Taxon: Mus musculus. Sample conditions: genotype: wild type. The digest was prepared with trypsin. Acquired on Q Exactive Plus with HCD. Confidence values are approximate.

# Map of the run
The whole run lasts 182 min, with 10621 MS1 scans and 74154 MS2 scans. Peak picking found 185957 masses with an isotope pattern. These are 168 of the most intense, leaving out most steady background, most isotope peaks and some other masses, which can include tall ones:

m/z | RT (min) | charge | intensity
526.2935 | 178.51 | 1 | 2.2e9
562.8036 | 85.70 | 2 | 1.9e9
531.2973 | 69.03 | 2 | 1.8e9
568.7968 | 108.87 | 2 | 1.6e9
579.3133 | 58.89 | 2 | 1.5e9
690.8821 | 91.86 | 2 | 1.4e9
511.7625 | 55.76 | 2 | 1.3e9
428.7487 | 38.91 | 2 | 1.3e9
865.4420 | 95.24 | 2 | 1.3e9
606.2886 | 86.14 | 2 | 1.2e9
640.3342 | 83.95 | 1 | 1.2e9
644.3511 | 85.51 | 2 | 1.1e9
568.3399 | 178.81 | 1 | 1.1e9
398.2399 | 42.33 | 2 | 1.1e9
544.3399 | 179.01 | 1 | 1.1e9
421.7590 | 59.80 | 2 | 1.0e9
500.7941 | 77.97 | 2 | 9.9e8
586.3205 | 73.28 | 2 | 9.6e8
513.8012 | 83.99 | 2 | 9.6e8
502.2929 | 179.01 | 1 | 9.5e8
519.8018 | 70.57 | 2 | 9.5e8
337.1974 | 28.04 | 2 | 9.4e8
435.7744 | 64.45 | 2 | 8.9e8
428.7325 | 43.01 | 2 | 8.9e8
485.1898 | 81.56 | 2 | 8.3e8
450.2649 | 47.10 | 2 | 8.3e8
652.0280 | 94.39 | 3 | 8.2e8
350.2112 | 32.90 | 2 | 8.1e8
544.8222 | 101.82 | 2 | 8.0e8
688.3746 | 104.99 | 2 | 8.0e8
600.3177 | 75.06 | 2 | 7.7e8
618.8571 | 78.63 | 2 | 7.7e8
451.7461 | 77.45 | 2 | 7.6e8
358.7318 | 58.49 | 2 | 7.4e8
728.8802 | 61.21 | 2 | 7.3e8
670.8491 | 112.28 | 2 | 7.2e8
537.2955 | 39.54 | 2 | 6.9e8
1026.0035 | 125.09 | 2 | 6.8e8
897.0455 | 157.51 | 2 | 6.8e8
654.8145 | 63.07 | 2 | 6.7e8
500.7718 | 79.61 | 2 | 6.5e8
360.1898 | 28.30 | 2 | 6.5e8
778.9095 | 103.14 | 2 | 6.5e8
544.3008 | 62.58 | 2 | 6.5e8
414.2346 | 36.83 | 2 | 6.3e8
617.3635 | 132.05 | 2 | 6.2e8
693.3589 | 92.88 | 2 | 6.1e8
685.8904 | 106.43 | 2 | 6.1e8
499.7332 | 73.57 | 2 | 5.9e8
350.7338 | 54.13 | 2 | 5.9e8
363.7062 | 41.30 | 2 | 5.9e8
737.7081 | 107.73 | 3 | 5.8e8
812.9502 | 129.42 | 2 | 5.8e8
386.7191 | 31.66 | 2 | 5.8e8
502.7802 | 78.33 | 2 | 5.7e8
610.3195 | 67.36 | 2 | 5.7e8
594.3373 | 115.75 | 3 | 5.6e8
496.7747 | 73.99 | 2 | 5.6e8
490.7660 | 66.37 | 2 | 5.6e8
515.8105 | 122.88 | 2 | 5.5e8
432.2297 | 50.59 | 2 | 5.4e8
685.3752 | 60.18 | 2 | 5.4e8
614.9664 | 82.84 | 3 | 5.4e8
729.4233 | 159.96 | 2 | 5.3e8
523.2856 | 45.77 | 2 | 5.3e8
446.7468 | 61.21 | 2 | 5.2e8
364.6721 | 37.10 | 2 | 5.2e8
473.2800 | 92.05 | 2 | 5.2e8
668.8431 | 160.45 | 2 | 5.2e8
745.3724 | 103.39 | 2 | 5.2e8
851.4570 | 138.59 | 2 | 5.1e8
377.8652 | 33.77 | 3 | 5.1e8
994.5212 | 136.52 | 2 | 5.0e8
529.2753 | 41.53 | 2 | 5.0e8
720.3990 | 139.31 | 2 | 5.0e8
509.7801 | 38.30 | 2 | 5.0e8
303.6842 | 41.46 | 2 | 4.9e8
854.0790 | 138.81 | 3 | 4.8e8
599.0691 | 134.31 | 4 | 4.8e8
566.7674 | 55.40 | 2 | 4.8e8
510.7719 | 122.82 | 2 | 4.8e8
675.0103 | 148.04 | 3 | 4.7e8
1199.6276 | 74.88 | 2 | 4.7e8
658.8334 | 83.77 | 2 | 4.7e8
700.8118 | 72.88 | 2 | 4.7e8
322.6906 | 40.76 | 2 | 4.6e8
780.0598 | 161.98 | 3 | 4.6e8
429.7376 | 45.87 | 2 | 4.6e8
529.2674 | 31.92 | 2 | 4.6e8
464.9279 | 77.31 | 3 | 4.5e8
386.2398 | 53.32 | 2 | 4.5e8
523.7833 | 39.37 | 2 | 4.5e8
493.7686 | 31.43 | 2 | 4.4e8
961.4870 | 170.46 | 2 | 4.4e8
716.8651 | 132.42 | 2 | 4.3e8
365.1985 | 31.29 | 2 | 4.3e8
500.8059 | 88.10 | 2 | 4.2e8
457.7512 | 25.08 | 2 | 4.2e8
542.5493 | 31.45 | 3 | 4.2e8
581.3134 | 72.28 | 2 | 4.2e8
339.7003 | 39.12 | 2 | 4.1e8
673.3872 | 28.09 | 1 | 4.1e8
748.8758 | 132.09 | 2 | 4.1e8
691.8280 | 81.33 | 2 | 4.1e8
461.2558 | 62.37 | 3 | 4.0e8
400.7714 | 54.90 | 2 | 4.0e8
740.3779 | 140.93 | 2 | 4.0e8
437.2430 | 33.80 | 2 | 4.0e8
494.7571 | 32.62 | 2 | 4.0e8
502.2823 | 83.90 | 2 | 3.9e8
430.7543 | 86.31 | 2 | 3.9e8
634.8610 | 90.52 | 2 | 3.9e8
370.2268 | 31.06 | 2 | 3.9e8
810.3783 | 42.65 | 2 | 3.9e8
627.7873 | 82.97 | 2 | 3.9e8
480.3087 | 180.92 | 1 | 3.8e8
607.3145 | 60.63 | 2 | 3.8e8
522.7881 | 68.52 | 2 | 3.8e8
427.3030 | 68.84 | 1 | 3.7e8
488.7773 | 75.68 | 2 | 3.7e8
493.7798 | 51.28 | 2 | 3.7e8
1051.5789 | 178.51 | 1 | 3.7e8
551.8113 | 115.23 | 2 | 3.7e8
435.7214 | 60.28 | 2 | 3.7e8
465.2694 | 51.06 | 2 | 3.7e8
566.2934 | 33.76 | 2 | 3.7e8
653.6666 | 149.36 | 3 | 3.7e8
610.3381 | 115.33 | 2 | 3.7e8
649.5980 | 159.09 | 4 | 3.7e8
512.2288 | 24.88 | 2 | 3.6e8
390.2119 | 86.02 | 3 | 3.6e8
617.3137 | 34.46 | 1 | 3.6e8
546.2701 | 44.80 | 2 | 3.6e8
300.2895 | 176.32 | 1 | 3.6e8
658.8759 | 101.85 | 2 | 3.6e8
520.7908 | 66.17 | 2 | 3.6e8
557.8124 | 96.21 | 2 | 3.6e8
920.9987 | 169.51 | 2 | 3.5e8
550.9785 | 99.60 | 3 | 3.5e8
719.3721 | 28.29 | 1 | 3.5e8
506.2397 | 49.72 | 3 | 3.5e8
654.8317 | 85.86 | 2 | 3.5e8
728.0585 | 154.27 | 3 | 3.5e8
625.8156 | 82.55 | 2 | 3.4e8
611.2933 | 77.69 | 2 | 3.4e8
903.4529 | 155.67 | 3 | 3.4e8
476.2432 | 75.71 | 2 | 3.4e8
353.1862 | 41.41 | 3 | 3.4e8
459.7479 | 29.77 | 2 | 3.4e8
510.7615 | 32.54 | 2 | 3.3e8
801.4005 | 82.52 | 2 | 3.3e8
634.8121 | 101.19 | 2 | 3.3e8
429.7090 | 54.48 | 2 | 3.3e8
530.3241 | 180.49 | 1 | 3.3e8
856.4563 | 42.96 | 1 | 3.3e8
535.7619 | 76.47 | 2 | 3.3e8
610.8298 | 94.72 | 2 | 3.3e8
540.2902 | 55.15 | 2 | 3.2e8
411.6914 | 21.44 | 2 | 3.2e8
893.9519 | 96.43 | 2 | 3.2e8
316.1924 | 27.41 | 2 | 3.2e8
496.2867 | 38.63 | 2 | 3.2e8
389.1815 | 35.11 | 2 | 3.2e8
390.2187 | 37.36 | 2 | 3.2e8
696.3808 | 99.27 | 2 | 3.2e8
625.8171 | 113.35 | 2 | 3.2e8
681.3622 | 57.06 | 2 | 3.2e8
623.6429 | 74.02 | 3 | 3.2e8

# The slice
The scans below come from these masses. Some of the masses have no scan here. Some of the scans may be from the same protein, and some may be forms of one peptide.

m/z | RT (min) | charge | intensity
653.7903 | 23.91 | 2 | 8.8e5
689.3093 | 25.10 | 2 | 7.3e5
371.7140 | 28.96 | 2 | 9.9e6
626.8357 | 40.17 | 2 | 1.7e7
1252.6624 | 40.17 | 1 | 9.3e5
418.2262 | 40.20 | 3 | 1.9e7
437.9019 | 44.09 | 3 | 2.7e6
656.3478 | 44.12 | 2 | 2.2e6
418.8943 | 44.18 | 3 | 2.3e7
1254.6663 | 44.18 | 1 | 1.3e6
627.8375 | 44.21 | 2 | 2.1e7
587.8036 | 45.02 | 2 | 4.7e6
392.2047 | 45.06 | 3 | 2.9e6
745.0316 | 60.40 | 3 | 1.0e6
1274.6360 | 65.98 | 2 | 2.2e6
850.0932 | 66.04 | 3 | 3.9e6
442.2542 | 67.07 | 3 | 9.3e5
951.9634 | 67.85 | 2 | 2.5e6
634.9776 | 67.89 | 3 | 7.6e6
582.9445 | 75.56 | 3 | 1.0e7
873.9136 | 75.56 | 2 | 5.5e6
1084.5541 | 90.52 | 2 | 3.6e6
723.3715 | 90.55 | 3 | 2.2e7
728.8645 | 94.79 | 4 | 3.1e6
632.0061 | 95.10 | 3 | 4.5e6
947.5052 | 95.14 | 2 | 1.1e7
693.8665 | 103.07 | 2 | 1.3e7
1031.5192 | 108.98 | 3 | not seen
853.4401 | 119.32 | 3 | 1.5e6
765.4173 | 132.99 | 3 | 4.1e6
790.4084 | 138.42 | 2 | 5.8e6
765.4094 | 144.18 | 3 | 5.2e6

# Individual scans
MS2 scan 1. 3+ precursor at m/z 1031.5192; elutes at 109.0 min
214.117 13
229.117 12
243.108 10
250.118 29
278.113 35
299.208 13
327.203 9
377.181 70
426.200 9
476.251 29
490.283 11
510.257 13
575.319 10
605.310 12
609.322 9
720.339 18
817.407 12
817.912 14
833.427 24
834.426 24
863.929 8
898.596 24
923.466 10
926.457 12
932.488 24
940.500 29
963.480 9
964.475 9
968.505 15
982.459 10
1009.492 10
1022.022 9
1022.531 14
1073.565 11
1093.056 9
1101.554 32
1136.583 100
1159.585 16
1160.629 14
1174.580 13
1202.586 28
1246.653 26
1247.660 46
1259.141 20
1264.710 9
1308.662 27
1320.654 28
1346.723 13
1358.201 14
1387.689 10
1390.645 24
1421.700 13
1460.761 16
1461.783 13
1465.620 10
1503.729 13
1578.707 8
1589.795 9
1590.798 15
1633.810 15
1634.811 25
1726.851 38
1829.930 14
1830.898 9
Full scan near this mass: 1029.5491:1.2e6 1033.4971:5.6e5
Match: NYVVVLSDGPALHPAHTPQISYTGPSASGR as its M+1 isotope, 90%
Matched peaks:
250.118 → a2+
278.113 → b2+
377.181 → b3+
476.251 → b4+
575.319 → b5+
863.929 → y17++
982.459 → y10+
1101.554 → y22++
1202.586 → y24++
1308.662 → y26++
1320.654 → y13+
1358.201 → y27++
1421.700 → y14+
1726.851 → y17+

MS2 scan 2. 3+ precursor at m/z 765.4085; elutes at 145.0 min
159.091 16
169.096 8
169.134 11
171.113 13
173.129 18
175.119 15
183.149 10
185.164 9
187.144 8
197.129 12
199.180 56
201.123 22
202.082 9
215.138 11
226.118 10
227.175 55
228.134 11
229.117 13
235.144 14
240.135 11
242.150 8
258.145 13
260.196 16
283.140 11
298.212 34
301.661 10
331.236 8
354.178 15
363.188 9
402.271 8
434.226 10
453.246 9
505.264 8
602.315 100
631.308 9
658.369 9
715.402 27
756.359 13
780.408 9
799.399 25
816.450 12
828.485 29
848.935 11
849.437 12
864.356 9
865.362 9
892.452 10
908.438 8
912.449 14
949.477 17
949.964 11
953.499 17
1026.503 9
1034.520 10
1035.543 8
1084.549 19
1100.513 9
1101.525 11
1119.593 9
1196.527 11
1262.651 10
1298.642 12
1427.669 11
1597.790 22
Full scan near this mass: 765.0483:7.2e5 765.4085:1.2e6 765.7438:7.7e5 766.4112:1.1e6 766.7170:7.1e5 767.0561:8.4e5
Match: ILAVNSVGLEDVMHEDAVAALK, 99%
Matched peaks:
199.180 → a2+
227.175 → b2+
242.150 → AVA internal
260.196 → y2+
298.212 → b3+
331.236 → y3+
402.271 → y4+
799.399 → y15++
816.450 → y8+
848.935 → y16++
849.437 → y16++ 13C
892.452 → y17++
949.477 → y18++
953.499 → y9+
1034.520 → y20++
1084.549 → y10+
1298.642 → y12+
1427.669 → y13+
1597.790 → y15+

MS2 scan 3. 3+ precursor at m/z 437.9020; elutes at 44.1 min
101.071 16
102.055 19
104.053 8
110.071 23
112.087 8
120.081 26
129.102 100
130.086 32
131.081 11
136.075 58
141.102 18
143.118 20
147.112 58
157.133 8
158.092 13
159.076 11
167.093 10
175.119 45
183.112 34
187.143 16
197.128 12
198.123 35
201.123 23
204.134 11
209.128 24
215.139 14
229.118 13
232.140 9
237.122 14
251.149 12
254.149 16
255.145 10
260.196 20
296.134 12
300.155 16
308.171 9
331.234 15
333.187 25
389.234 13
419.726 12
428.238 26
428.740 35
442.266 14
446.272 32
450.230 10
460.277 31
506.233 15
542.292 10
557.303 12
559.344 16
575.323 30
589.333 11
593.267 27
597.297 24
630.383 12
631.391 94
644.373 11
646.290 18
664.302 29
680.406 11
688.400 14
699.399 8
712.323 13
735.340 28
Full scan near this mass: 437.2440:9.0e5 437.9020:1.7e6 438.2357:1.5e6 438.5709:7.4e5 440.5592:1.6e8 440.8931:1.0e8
Match: EVTH(+57.02)SAAVEALK, 70%
Matched peaks:
102.055 → a1+
110.071 → imm(H)
129.102 → y1-H2O+
130.086 → y1-NH3+
147.112 → y1+
201.123 → a2+
229.118 → b2+
260.196 → y2+
300.155 → AVE internal
331.234 → y3+
442.266 → y4-H2O+
460.277 → y4+
506.233 → b4-H2O+
542.292 → y10++
559.344 → y5+
593.267 → b5-H2O+
630.383 → y6+
664.302 → b6-H2O+
735.340 → b7-H2O+

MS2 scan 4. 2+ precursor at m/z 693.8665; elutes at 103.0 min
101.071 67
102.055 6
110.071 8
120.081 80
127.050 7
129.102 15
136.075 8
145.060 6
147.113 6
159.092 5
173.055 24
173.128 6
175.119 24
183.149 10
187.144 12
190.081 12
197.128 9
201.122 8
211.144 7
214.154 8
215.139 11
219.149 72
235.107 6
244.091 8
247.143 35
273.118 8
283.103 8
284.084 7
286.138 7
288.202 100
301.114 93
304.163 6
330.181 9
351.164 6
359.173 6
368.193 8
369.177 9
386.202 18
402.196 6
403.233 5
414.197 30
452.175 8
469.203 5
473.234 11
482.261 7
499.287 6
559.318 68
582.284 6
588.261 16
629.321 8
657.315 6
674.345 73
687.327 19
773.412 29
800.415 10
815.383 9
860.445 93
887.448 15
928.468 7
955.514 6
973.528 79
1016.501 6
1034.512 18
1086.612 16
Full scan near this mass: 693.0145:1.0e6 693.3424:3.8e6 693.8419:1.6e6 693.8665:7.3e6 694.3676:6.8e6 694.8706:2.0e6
Match: GDQILSVN(+0.98)GVDLR, 99%
Matched peaks:
101.071 → imm(Q)
145.060 → a2+
173.055 → b2+
173.128 → LS-CO internal
175.119 → y1+
201.122 → LS internal
244.091 → DQ internal
273.118 → a3+
283.103 → b3-H2O+
284.084 → b3-NH3+
288.202 → y2+
301.114 → b3+
386.202 → y3-NH3+
403.233 → y3+
414.197 → b4+
559.318 → y5+
657.315 → y6-NH3+
674.345 → y6+
773.412 → y7+
860.445 → y8+
955.514 → y9-H2O+
973.528 → y9+
1086.612 → y10+

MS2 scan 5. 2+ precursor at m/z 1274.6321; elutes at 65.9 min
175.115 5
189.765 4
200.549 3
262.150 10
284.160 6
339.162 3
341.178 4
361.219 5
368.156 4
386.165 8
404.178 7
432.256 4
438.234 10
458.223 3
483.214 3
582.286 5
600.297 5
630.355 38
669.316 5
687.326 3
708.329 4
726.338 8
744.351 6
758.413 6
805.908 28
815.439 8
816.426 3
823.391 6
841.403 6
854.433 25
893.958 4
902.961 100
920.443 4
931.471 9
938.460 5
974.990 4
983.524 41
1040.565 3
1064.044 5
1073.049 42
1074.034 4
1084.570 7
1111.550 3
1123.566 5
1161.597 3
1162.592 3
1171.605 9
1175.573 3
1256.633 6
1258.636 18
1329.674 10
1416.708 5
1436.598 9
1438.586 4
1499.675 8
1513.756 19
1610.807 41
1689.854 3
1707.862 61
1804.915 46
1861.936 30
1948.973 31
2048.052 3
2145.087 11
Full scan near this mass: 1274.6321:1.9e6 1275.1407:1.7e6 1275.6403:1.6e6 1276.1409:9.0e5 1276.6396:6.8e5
Match: SSGATPVSGPPPPSASSTPAGQPTAVSR, 99%
Matched peaks:
262.150 → y2+
284.160 → PVS internal
361.219 → y3+
386.165 → b5-H2O+
404.178 → b5+
432.256 → y4+
438.234 → PVSGP internal
483.214 → b6-H2O+
582.286 → b7-H2O+
600.297 → b7+
630.355 → y6+
669.316 → b8-H2O+
687.326 → b8+
726.338 → b9-H2O+
744.351 → b9+
758.413 → y7+
805.908 → y17++
815.439 → y8+
823.391 → b10-H2O+
841.403 → b10+
854.433 → y18++
893.958 → y19-H2O++
902.961 → y19++
920.443 → b11-H2O+
931.471 → y20++
938.460 → b11+
974.990 → y21++
983.524 → y10+
1064.044 → y23-H2O++
1073.049 → y23++
1084.570 → y11+
1123.566 → y24++
1171.605 → y12+
1258.636 → y13+
1329.674 → y14+
1416.708 → y15+
1513.756 → y16+
1610.807 → y17+
1689.854 → y18-H2O+
1707.862 → y18+
1804.915 → y19+
1861.936 → y20+
1948.973 → y21+
2048.052 → y22+
2145.087 → y23+

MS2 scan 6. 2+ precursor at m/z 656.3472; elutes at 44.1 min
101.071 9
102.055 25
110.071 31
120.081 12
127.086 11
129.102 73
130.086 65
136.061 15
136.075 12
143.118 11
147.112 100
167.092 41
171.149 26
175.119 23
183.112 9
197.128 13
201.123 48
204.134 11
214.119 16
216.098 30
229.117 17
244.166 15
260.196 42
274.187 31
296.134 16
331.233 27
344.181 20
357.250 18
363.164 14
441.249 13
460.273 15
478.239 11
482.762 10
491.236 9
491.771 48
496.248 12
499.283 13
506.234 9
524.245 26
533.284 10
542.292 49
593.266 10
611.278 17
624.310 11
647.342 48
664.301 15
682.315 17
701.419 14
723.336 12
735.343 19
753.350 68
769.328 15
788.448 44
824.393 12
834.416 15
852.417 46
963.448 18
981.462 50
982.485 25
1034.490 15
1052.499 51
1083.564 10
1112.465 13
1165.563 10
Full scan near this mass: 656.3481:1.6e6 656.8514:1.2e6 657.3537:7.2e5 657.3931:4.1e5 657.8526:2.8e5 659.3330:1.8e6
Match: EVTH(+57.02)SAAVEALK, 90%
Matched peaks:
102.055 → a1+
110.071 → imm(H)
129.102 → y1-H2O+
130.086 → y1-NH3+
147.112 → y1+
201.123 → a2+
229.117 → b2+
260.196 → y2+
296.134 → TH(+57.02) internal
331.233 → y3+
460.273 → y4+
482.762 → y9-H2O++
491.236 → b9++
491.771 → y9++
496.248 → a4+
506.234 → b4-H2O+
524.245 → b4+
533.284 → y10-H2O++
542.292 → y10++
593.266 → b5-H2O+
611.278 → b5+
647.342 → p-H2O++
664.301 → b6-H2O+
682.315 → b6+
701.419 → y7+
735.343 → b7-H2O+
753.350 → b7+
788.448 → y8+
834.416 → b8-H2O+
852.417 → b8+
963.448 → b9-H2O+
981.462 → b9+
1034.490 → b10-H2O+
1052.499 → b10+

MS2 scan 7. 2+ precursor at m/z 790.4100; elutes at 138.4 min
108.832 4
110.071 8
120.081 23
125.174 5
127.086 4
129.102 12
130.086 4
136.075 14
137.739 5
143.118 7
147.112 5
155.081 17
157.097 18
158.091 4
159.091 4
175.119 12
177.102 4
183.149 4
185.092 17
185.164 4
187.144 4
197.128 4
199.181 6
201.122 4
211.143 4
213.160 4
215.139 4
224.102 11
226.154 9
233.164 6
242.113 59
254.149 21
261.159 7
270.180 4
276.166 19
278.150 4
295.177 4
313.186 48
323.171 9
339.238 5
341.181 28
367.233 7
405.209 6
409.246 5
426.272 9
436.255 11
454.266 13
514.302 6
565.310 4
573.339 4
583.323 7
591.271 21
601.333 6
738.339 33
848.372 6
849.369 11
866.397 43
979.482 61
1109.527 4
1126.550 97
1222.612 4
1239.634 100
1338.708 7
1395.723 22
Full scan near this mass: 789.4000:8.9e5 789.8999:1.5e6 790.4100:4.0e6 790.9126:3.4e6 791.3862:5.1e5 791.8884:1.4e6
Match: SPGVLFLQFGEETR, 99%
Matched peaks:
120.081 → imm(F)
127.086 → PG-CO internal
155.081 → PG internal
157.097 → a2+
158.091 → y1-NH3+
175.119 → y1+
185.092 → b2+
185.164 → VL-CO internal
213.160 → VL internal
224.102 → b3-H2O+
233.164 → LF-CO internal
242.113 → b3+
254.149 → PGV internal
261.159 → LF internal
270.180 → GVL internal
276.166 → y2+
313.186 → a4+
323.171 → b4-H2O+
341.181 → b4+
367.233 → PGVL internal
405.209 → y3+
426.272 → a5+
436.255 → b5-H2O+
454.266 → b5+
514.302 → PGVLF internal
573.339 → a6+
583.323 → b6-H2O+
591.271 → y5+
601.333 → b6+
738.339 → y6+
849.369 → y7-NH3+
866.397 → y7+
979.482 → y8+
1109.527 → y9-NH3+
1126.550 → y9+
1222.612 → y10-NH3+
1239.634 → y10+
1338.708 → y11+
1395.723 → y12+

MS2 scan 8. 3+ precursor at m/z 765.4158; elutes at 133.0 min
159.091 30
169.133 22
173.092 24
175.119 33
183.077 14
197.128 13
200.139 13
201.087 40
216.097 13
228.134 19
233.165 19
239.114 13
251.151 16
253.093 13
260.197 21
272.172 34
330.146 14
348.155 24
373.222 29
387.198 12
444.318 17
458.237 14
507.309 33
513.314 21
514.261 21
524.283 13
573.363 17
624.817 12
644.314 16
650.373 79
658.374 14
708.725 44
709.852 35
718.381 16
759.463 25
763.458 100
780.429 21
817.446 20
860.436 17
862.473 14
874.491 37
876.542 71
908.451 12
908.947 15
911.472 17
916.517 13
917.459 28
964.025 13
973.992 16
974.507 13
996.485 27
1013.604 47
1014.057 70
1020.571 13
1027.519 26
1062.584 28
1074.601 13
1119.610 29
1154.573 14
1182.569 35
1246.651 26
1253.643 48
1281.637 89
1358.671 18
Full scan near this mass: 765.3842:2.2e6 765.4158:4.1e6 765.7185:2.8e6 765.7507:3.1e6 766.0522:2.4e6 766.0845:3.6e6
Match: (+42.01)-GAPPGYRPSAWVHLLHQLPR, 99%
Matched peaks:
159.091 → imm(W)
175.119 → y1+
251.151 → HL internal
272.172 → y2+
507.309 → y8++
513.314 → y4+
650.373 → y5+
708.725 → y18+++
709.852 → b13++
763.458 → y6+
876.542 → y7+
996.485 → b10+
1013.604 → y8+
1014.057 → y17++
1062.584 → y18++
1154.573 → a11+
1182.569 → b11+
1253.643 → a12+
1281.637 → b12+

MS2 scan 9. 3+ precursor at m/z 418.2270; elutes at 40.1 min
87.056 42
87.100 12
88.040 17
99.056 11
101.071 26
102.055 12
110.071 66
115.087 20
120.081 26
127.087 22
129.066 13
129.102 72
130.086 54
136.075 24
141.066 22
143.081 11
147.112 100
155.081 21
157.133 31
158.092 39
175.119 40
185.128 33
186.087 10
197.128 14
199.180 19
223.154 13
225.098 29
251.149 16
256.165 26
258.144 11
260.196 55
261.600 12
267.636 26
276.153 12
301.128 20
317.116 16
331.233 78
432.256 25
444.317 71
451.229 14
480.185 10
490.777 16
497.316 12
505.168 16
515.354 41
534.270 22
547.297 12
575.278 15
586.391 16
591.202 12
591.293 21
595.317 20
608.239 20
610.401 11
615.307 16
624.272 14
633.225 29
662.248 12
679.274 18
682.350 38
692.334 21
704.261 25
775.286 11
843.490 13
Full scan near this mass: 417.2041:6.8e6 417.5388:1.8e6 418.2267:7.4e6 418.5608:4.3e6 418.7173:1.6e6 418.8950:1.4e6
Match: NASHEQAAIALK, 99%
Matched peaks:
87.056 → a1+
101.071 → imm(Q)
102.055 → imm(E)
110.071 → imm(H)
129.102 → y1-H2O+
130.086 → y1-NH3+
147.112 → y1+
158.092 → a2+
186.087 → b2+
256.165 → AAI internal
260.196 → y2+
261.600 → b5-NH3++
331.233 → y3+
444.317 → y4+
490.777 → y9++
515.354 → y5+
586.391 → y6+
843.490 → y8+

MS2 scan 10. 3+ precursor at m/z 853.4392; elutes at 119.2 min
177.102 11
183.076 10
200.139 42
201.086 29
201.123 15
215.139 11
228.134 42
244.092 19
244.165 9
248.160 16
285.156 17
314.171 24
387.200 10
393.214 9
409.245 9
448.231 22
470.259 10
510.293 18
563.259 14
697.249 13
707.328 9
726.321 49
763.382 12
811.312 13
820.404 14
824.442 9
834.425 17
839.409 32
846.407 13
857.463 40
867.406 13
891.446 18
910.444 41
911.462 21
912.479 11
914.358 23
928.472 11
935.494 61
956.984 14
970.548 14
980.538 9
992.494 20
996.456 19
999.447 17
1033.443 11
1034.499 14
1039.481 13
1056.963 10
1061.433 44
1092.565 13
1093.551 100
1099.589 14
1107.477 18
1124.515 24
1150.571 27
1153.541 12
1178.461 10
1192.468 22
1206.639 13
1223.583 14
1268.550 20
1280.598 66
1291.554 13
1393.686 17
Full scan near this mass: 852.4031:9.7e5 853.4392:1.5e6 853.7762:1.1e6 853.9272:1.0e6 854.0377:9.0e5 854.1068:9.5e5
Match: GLGFSIAGGVGNQH(+57.02)IPGDNSIYVTK, 35%
Matched peaks:
200.139 → a3+
228.134 → b3+
248.160 → y2+
285.156 → AGGV internal
510.293 → y4+
824.442 → y7+
891.446 → y16-NH3++
928.472 → y17++
956.984 → y18++
992.494 → y19++
1092.565 → y21++
1093.551 → y10+
1206.639 → y11+

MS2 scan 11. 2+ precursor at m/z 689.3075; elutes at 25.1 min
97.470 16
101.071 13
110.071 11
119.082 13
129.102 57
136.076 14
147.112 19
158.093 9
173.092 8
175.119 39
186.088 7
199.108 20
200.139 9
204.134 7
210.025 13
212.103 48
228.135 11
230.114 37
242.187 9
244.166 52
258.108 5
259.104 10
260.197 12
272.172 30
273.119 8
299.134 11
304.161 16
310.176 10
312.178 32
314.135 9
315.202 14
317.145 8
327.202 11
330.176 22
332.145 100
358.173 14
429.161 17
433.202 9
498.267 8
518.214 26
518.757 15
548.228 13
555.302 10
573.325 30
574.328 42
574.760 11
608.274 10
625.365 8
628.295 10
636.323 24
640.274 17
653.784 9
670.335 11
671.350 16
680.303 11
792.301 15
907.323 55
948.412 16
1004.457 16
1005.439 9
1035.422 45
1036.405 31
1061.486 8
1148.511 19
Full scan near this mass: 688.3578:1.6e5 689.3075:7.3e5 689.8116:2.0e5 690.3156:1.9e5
Match: ASAIKDEDDEER, 99%
Matched peaks:
158.093 → y1-NH3+
175.119 → y1+
212.103 → b3-H2O+
230.114 → b3+
304.161 → y2+
433.202 → y3+
518.214 → y8++
548.228 → y4+
574.760 → y9++
653.784 → y11++
680.303 → p-H2O++
792.301 → y6+
907.323 → y7+
1035.422 → y8+
1148.511 → y9+

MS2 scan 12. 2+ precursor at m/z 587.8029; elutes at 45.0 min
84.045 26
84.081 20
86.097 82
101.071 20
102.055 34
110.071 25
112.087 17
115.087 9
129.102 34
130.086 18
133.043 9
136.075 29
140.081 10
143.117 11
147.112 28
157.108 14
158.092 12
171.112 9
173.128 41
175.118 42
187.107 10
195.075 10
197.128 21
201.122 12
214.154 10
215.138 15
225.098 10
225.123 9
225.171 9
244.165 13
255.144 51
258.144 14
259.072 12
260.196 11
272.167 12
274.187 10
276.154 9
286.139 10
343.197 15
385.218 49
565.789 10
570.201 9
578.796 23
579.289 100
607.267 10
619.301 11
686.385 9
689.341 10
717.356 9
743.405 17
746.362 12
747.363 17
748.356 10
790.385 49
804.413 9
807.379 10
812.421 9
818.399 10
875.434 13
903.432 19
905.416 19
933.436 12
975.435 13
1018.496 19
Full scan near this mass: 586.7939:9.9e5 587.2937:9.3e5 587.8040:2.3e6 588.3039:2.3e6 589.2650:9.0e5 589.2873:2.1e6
Match: RLDTSLGC(+57.02)PR, 99%
Matched peaks:
86.097 → imm(L/I)
112.087 → imm(R-NH3)
133.043 → imm(C(cam))
143.117 → LG-CO internal
157.108 → y1-H2O+
158.092 → y1-NH3+
171.112 → LG internal
173.128 → SL-CO internal
175.118 → y1+
201.122 → SL internal
255.144 → y2-NH3+
258.144 → SLG internal
272.167 → y2+
385.218 → b3+
578.796 → p-H2O++
579.289 → p-NH3++
686.385 → b6+
689.341 → y6+
743.405 → b7+
790.385 → y7+
875.434 → a8+
903.432 → b8+
905.416 → y8+
1018.496 → y9+

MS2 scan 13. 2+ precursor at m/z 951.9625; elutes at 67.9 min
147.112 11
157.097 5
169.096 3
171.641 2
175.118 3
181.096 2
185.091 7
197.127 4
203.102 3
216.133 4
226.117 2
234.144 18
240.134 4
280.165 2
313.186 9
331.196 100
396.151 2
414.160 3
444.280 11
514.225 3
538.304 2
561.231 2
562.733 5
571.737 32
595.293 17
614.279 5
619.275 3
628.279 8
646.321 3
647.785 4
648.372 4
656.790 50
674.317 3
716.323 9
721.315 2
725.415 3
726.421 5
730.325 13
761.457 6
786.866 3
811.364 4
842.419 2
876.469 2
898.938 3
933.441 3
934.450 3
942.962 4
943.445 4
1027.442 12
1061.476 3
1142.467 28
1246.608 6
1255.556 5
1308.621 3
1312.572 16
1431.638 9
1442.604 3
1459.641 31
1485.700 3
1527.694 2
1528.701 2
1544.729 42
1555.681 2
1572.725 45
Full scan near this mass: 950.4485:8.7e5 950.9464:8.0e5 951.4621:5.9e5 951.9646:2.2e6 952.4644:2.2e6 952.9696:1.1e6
Match: RVHSDSETDDIGFIPSK, 99%
Matched peaks:
147.112 → y1+
157.097 → PS-CO internal
185.091 → PS internal
216.133 → y2-H2O+
234.144 → y2+
313.186 → y3-H2O+
331.196 → y3+
444.280 → y4+
514.225 → b9++
562.733 → b10-H2O++
571.737 → b10++
595.293 → b5+
619.275 → b11-H2O++
628.279 → b11++
647.785 → b12-H2O++
648.372 → y6+
656.790 → b12++
721.315 → b13-H2O++
730.325 → b13++
761.457 → y7+
786.866 → b14++
811.364 → b7+
942.962 → p-H2O++
943.445 → p-NH3++
1027.442 → b9+
1142.467 → b10+
1255.556 → b11+
1308.621 → y12+
1312.572 → b12+
1431.638 → a13+
1442.604 → b13-NH3+
1459.641 → b13+
1544.729 → a14+
1572.725 → b14+

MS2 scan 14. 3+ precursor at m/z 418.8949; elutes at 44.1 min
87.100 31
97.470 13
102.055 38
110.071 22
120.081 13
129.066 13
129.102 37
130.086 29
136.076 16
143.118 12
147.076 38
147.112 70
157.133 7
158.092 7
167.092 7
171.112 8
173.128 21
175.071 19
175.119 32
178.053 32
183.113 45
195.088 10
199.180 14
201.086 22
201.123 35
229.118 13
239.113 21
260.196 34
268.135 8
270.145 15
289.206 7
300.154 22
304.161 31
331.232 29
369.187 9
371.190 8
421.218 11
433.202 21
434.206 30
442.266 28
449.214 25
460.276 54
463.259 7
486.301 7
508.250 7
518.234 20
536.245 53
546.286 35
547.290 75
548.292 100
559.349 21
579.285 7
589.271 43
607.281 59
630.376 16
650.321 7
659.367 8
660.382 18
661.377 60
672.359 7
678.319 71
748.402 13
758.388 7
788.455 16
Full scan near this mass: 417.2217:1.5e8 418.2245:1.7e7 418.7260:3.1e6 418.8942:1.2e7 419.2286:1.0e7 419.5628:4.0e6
Against scan 6, the neutral mass is about 57.02 Da lighter. Shared peaks include scan 6's b2+, y1+, y2+, y3+, y4+ and y8+. Moved by the same mass, divided by the ion's charge: that scan's y9++ to 463.259.
Match: EVTHSAAVEALK, 99%
Matched peaks:
102.055 → a1+
110.071 → imm(H)
129.102 → y1-H2O+
130.086 → y1-NH3+
147.112 → y1+
201.123 → a2+
229.118 → b2+
260.196 → y2+
300.154 → AVE internal
331.232 → y3+
371.190 → AAVE internal
442.266 → y4-H2O+
449.214 → b4-H2O+
460.276 → y4+
463.259 → y9++
536.245 → b5-H2O+
559.349 → y5+
607.281 → b6-H2O+
630.376 → y6+
678.319 → b7-H2O+
788.455 → y8+

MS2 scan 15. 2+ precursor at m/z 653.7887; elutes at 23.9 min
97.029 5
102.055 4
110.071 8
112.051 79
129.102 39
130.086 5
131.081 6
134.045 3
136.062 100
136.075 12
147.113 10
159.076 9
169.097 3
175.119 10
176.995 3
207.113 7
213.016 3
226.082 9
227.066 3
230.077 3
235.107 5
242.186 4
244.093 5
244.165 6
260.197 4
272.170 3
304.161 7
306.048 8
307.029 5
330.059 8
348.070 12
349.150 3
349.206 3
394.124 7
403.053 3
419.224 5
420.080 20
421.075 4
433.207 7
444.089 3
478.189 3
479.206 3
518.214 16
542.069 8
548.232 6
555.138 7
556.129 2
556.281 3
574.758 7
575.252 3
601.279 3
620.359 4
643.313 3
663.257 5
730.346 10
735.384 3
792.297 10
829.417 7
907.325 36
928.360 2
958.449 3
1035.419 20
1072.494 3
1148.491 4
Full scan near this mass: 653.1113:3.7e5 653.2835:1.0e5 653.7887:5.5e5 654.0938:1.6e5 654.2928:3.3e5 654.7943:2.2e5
Compared with scan 11, the neutral mass is about 71.04 Da lighter. Recurring here: that scan's y2+, y3+, y4+, y6+, y7+, y8+, y8++ and y9++. Moved by the same mass: that scan's b3+ to 159.076 (b2+ here).
Match: SAIKDEDDEER, 99%
Matched peaks:
102.055 → imm(E)
131.081 → a2+
159.076 → b2+
175.119 → y1+
244.165 → a3+
304.161 → y2+
433.207 → y3+
518.214 → y8++
548.232 → y4+
574.758 → y9++
663.257 → y5+
792.297 → y6+
907.325 → y7+
1035.419 → y8+

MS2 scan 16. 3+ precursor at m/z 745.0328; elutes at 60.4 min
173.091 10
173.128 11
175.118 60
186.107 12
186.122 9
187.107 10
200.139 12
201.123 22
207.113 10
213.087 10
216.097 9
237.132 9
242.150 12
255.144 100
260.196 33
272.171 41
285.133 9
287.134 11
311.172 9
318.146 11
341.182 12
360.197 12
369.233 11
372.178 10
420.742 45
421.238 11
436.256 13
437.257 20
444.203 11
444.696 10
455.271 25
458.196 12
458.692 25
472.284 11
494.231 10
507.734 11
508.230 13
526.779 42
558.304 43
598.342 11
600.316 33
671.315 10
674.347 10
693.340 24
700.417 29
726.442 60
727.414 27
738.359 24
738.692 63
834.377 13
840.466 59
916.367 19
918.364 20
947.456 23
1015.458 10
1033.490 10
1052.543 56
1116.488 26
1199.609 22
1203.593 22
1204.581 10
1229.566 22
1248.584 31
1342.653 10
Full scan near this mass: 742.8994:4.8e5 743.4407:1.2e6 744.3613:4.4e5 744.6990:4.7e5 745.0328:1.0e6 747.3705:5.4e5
Match: QC(+57.02)EAHLGHVFPDGPKPTGQR as its M+2 isotope, 85%
Matched peaks:
175.118 → y1+
287.134 → TGQ internal
360.197 → y3+
420.742 → y8++
458.196 → b8-H2O++
458.692 → b8-NH3++
507.734 → b9-H2O++
508.230 → b9-NH3++
526.779 → y10++
558.304 → y5+
600.316 → y11++
738.359 → p-H2O+++
738.692 → p-NH3+++
840.466 → y8+
916.367 → b8-NH3+
1015.458 → b9-NH3+
1052.543 → y10+
1199.609 → y11+

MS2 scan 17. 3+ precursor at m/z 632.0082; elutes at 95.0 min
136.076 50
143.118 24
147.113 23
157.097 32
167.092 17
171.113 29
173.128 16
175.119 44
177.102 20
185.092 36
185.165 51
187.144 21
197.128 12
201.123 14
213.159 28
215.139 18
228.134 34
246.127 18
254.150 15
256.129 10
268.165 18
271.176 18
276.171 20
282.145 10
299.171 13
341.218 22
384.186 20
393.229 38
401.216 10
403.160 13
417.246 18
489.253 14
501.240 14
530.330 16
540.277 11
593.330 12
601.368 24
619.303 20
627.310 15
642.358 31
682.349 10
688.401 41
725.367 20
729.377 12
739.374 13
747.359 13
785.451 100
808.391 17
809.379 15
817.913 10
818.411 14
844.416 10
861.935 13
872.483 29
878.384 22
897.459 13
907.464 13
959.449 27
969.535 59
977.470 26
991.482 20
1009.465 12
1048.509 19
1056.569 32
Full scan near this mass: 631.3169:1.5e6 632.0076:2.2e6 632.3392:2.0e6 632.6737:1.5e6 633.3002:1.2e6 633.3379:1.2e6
Match: LGGAPTGQGVSPSPSAILER, 99%
Matched peaks:
143.118 → a2+
171.113 → b2+
175.119 → y1+
228.134 → b3+
256.129 → PTG internal
271.176 → a4+
282.145 → PSP internal
299.171 → b4+
384.186 → PTGQ internal
393.229 → y7++
417.246 → y3+
530.330 → y4+
540.277 → PTGQGV internal
601.368 → y5+
682.349 → b8+
688.401 → y6+
739.374 → b9+
785.451 → y7+
872.483 → y8+
907.464 → b11-H2O+
969.535 → y9+
1056.569 → y10+

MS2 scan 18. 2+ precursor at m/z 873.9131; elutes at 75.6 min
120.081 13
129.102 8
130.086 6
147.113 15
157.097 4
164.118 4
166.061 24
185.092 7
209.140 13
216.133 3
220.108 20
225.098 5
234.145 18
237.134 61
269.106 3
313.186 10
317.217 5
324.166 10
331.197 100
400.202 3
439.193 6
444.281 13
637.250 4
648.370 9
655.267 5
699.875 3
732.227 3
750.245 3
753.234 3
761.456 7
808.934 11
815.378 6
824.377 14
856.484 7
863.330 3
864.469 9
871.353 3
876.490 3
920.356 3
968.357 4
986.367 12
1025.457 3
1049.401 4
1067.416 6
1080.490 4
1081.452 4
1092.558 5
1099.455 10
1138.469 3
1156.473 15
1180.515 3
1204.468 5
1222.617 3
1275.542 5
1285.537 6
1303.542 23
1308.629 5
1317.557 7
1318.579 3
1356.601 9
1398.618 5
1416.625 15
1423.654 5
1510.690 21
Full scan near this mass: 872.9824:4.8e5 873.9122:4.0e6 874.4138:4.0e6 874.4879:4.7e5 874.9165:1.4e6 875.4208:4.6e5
Relative to scan 13, this peptide measures about 156.10 Da lighter. The peaks in common include scan 13's y1+, y2+, y3+, y4+, y6+, y7+ and y12+. Moved by the same mass: scan 13's b5+ to 439.193 (b4+ here), b7+ to 655.267 (b6+ here), b10+ to 986.367 (b9+ here), b11+ to 1099.455 (b10+ here), b12+ to 1156.473 (b11+ here).
Match: VHSDSETDDIGFIPSK, 99%
Matched peaks:
120.081 → imm(F)
129.102 → y1-H2O+
130.086 → y1-NH3+
147.113 → y1+
157.097 → PS-CO internal
185.092 → PS internal
209.140 → a2+
216.133 → y2-H2O+
225.098 → HS internal
234.145 → y2+
237.134 → b2+
313.186 → y3-H2O+
324.166 → b3+
331.197 → y3+
439.193 → b4+
444.281 → y4+
637.250 → b6-H2O+
648.370 → y6+
655.267 → b6+
761.456 → y7+
815.378 → y15-H2O++
824.377 → y15++
968.357 → b9-H2O+
986.367 → b9+
1092.558 → y10+
1099.455 → b10+
1138.469 → b11-H2O+
1156.473 → b11+
1275.542 → a12+
1285.537 → b12-H2O+
1303.542 → b12+
1308.629 → y12+
1398.618 → b13-H2O+
1416.625 → b13+
1423.654 → y13+
1510.690 → y14+

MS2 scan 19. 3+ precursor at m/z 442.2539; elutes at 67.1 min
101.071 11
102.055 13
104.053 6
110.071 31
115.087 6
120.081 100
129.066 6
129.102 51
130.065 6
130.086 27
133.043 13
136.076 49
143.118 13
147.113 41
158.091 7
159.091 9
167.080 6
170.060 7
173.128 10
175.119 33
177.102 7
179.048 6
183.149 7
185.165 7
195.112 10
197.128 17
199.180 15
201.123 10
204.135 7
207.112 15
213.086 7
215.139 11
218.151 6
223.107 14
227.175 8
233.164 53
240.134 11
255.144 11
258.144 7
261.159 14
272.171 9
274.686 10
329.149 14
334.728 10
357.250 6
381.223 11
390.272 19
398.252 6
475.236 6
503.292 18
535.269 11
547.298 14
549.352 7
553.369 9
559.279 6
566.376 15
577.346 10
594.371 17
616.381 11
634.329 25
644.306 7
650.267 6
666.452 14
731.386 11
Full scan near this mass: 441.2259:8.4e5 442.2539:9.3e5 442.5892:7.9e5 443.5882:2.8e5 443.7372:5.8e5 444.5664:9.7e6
Match: QLRPVPSGFAPR, 99%
Matched peaks:
101.071 → a1+
120.081 → imm(F)
158.091 → y1-NH3+
175.119 → y1+
255.144 → y2-NH3+
272.171 → y2+
381.223 → b3-NH3+
398.252 → b3+
547.298 → y5+
566.376 → a5+
577.346 → b5-NH3+
594.371 → b5+
634.329 → y6+
731.386 → y7+

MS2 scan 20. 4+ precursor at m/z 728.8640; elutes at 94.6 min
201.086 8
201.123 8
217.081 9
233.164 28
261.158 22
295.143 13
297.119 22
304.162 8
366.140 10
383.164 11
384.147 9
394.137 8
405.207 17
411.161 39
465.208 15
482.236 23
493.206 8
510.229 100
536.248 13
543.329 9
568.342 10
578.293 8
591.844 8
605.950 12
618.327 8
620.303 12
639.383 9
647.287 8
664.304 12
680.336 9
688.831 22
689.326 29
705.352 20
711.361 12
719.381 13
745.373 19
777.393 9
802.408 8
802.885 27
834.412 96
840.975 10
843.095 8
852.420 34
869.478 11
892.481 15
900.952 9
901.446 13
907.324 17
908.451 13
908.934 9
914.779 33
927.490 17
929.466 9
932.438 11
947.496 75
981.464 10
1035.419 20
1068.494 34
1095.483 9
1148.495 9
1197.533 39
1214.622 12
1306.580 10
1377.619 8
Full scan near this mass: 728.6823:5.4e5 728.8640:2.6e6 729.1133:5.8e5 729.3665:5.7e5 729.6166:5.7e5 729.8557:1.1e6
Compared with scan 11, this peptide measures about 1534.83 Da heavier. Shared peaks include scan 11's y2+, y7+, y8+ and y9+.
Match: AVSEVVRPASTPPIMASAIKDEDDEER, 90%
Matched peaks:
304.162 → y2+
605.950 → y16+++
892.481 → b9-NH3+
907.324 → y7+
914.779 → y25+++
1035.419 → y8+
1148.495 → y9+
1306.580 → y11+
1377.619 → y12+
Likely co-fragmented peptide: FLESEFSSENLR [z=2] - b2+ 261.158, y6+ 705.352, y7+ 852.420, y8+ 981.464, y9+ 1068.494, y10+ 1197.533

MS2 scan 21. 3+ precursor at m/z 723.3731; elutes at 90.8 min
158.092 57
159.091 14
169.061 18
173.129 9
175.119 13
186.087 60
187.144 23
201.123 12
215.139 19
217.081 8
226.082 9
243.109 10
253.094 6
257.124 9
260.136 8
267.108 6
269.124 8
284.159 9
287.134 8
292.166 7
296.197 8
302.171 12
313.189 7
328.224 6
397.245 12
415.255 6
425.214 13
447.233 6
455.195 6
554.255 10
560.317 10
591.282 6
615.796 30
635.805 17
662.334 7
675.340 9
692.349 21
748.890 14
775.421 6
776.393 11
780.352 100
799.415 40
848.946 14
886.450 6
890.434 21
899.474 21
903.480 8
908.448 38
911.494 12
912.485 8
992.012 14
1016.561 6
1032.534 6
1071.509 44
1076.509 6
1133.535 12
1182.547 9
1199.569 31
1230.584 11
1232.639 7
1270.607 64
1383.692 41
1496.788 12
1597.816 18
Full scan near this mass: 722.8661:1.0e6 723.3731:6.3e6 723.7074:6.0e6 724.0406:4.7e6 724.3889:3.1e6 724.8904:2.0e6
Match: NAGQTVTIIAQYKPEEYSR, 99%
Matched peaks:
158.092 → a2+
169.061 → b2-NH3+
173.129 → TV-CO internal
175.119 → y1+
186.087 → b2+
187.144 → TI-CO internal
201.123 → TV internal
215.139 → TI internal
226.082 → b3-NH3+
243.109 → b3+
257.124 → AGQ internal
269.124 → GQT-H2O internal
284.159 → TVT-H2O internal
287.134 → GQT internal
292.166 → YK internal
302.171 → TVT internal
313.189 → IAQ internal
328.224 → TII internal
415.255 → TVTI internal
425.214 → y3+
554.255 → y4+
591.282 → y9-H2O++
635.805 → y10++
692.349 → y11++
748.890 → y12++
780.352 → y6+
799.415 → y13++
848.946 → y14++
890.434 → y7-H2O+
899.474 → y15++
908.448 → y7+
992.012 → y17++
1071.509 → y8+
1182.547 → y9-NH3+
1199.569 → y9+
1270.607 → y10+
1383.692 → y11+
1597.816 → y13+
Likely co-fragmented peptide: VNDTIQIDLETGK [z=2] - y6+ 662.334, y7+ 775.421, y8+ 903.480, y9+ 1016.561, y11+ 1232.639

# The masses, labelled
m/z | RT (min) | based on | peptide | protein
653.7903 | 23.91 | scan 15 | SAIKDEDDEER | Srcin1
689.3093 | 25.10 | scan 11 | ASAIKDEDDEER | Srcin1
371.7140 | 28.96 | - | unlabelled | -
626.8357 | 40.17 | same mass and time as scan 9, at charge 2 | NASHEQAAIALK | Dlg4
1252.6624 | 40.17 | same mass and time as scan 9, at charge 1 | NASHEQAAIALK | Dlg4
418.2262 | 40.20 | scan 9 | NASHEQAAIALK | Dlg4
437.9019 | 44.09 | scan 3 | EVTH(+57.02)SAAVEALK (uncertain) | Dlg4, if the peptide is right
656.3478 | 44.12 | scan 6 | EVTH(+57.02)SAAVEALK | Dlg4
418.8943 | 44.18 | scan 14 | EVTHSAAVEALK | Dlg4
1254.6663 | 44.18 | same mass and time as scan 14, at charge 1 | EVTHSAAVEALK | Dlg4
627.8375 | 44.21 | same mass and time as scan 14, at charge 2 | EVTHSAAVEALK | Dlg4
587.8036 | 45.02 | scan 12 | RLDTSLGC(+57.02)PR | Msrb2
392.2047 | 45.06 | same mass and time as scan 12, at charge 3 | RLDTSLGC(+57.02)PR | Msrb2
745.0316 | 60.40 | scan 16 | QC(+57.02)EAHLGHVFPDGPKPTGQR as its M+2 isotope | Msrb2
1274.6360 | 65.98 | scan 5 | SSGATPVSGPPPPSASSTPAGQPTAVSR | Srcin1
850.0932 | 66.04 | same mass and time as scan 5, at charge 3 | SSGATPVSGPPPPSASSTPAGQPTAVSR | Srcin1
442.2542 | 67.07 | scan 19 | QLRPVPSGFAPR | Ttyh1
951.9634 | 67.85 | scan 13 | RVHSDSETDDIGFIPSK | Dlg4
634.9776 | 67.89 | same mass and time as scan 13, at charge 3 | RVHSDSETDDIGFIPSK | Dlg4
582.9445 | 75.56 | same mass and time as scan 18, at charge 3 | VHSDSETDDIGFIPSK | Dlg4
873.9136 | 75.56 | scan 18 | VHSDSETDDIGFIPSK | Dlg4
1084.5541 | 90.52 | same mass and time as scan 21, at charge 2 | NAGQTVTIIAQYKPEEYSR | Dlg4
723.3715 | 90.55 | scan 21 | NAGQTVTIIAQYKPEEYSR | Dlg4
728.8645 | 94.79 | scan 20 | AVSEVVRPASTPPIMASAIKDEDDEER | Srcin1
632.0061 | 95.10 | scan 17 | LGGAPTGQGVSPSPSAILER | Srcin1
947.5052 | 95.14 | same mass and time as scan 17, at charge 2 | LGGAPTGQGVSPSPSAILER | Srcin1
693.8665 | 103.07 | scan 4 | GDQILSVN(+0.98)GVDLR | Dlg4
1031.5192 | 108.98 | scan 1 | NYVVVLSDGPALHPAHTPQISYTGPSASGR as its M+1 isotope | Nck2
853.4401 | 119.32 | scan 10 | GLGFSIAGGVGNQH(+57.02)IPGDNSIYVTK (only a guess) | Dlg4 (or a close relative), if the peptide is right
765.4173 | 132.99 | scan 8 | (+42.01)-GAPPGYRPSAWVHLLHQLPR | Ttyh1
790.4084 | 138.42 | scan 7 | SPGVLFLQFGEETR | Srcin1
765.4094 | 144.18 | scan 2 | ILAVNSVGLEDVMHEDAVAALK | Dlg4

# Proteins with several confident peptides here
- Scans 2, 4, 6, 9, 13, 14, 18 and 21: 7 peptides of Disks large homolog 4 (Dlg4, Q62108). These scans cover residues 127-138, 212-233, 356-399 and 475-491 of its 724 residues. Scans 3 and 10 may belong here too.
- Scans 5, 7, 11, 15, 17 and 20: 6 peptides of SRC kinase signaling inhibitor 1 (Srcin1, Q9QWI6). These scans cover residues 247-260, 420-439, 687-714 and 1125-1151 of its 1250 residues.
- Scans 8 and 19: 2 peptides of Protein tweety homolog 1 (Ttyh1, Q9D3A9). These scans cover residues 2-21 and 25-36 of its 450 residues.
- Scans 12 and 16: 2 peptides of Methionine-R-sulfoxide reductase B2, mitochondrial (Msrb2, Q78J03). These scans cover residues 125-134 and 141-160 of its 175 residues.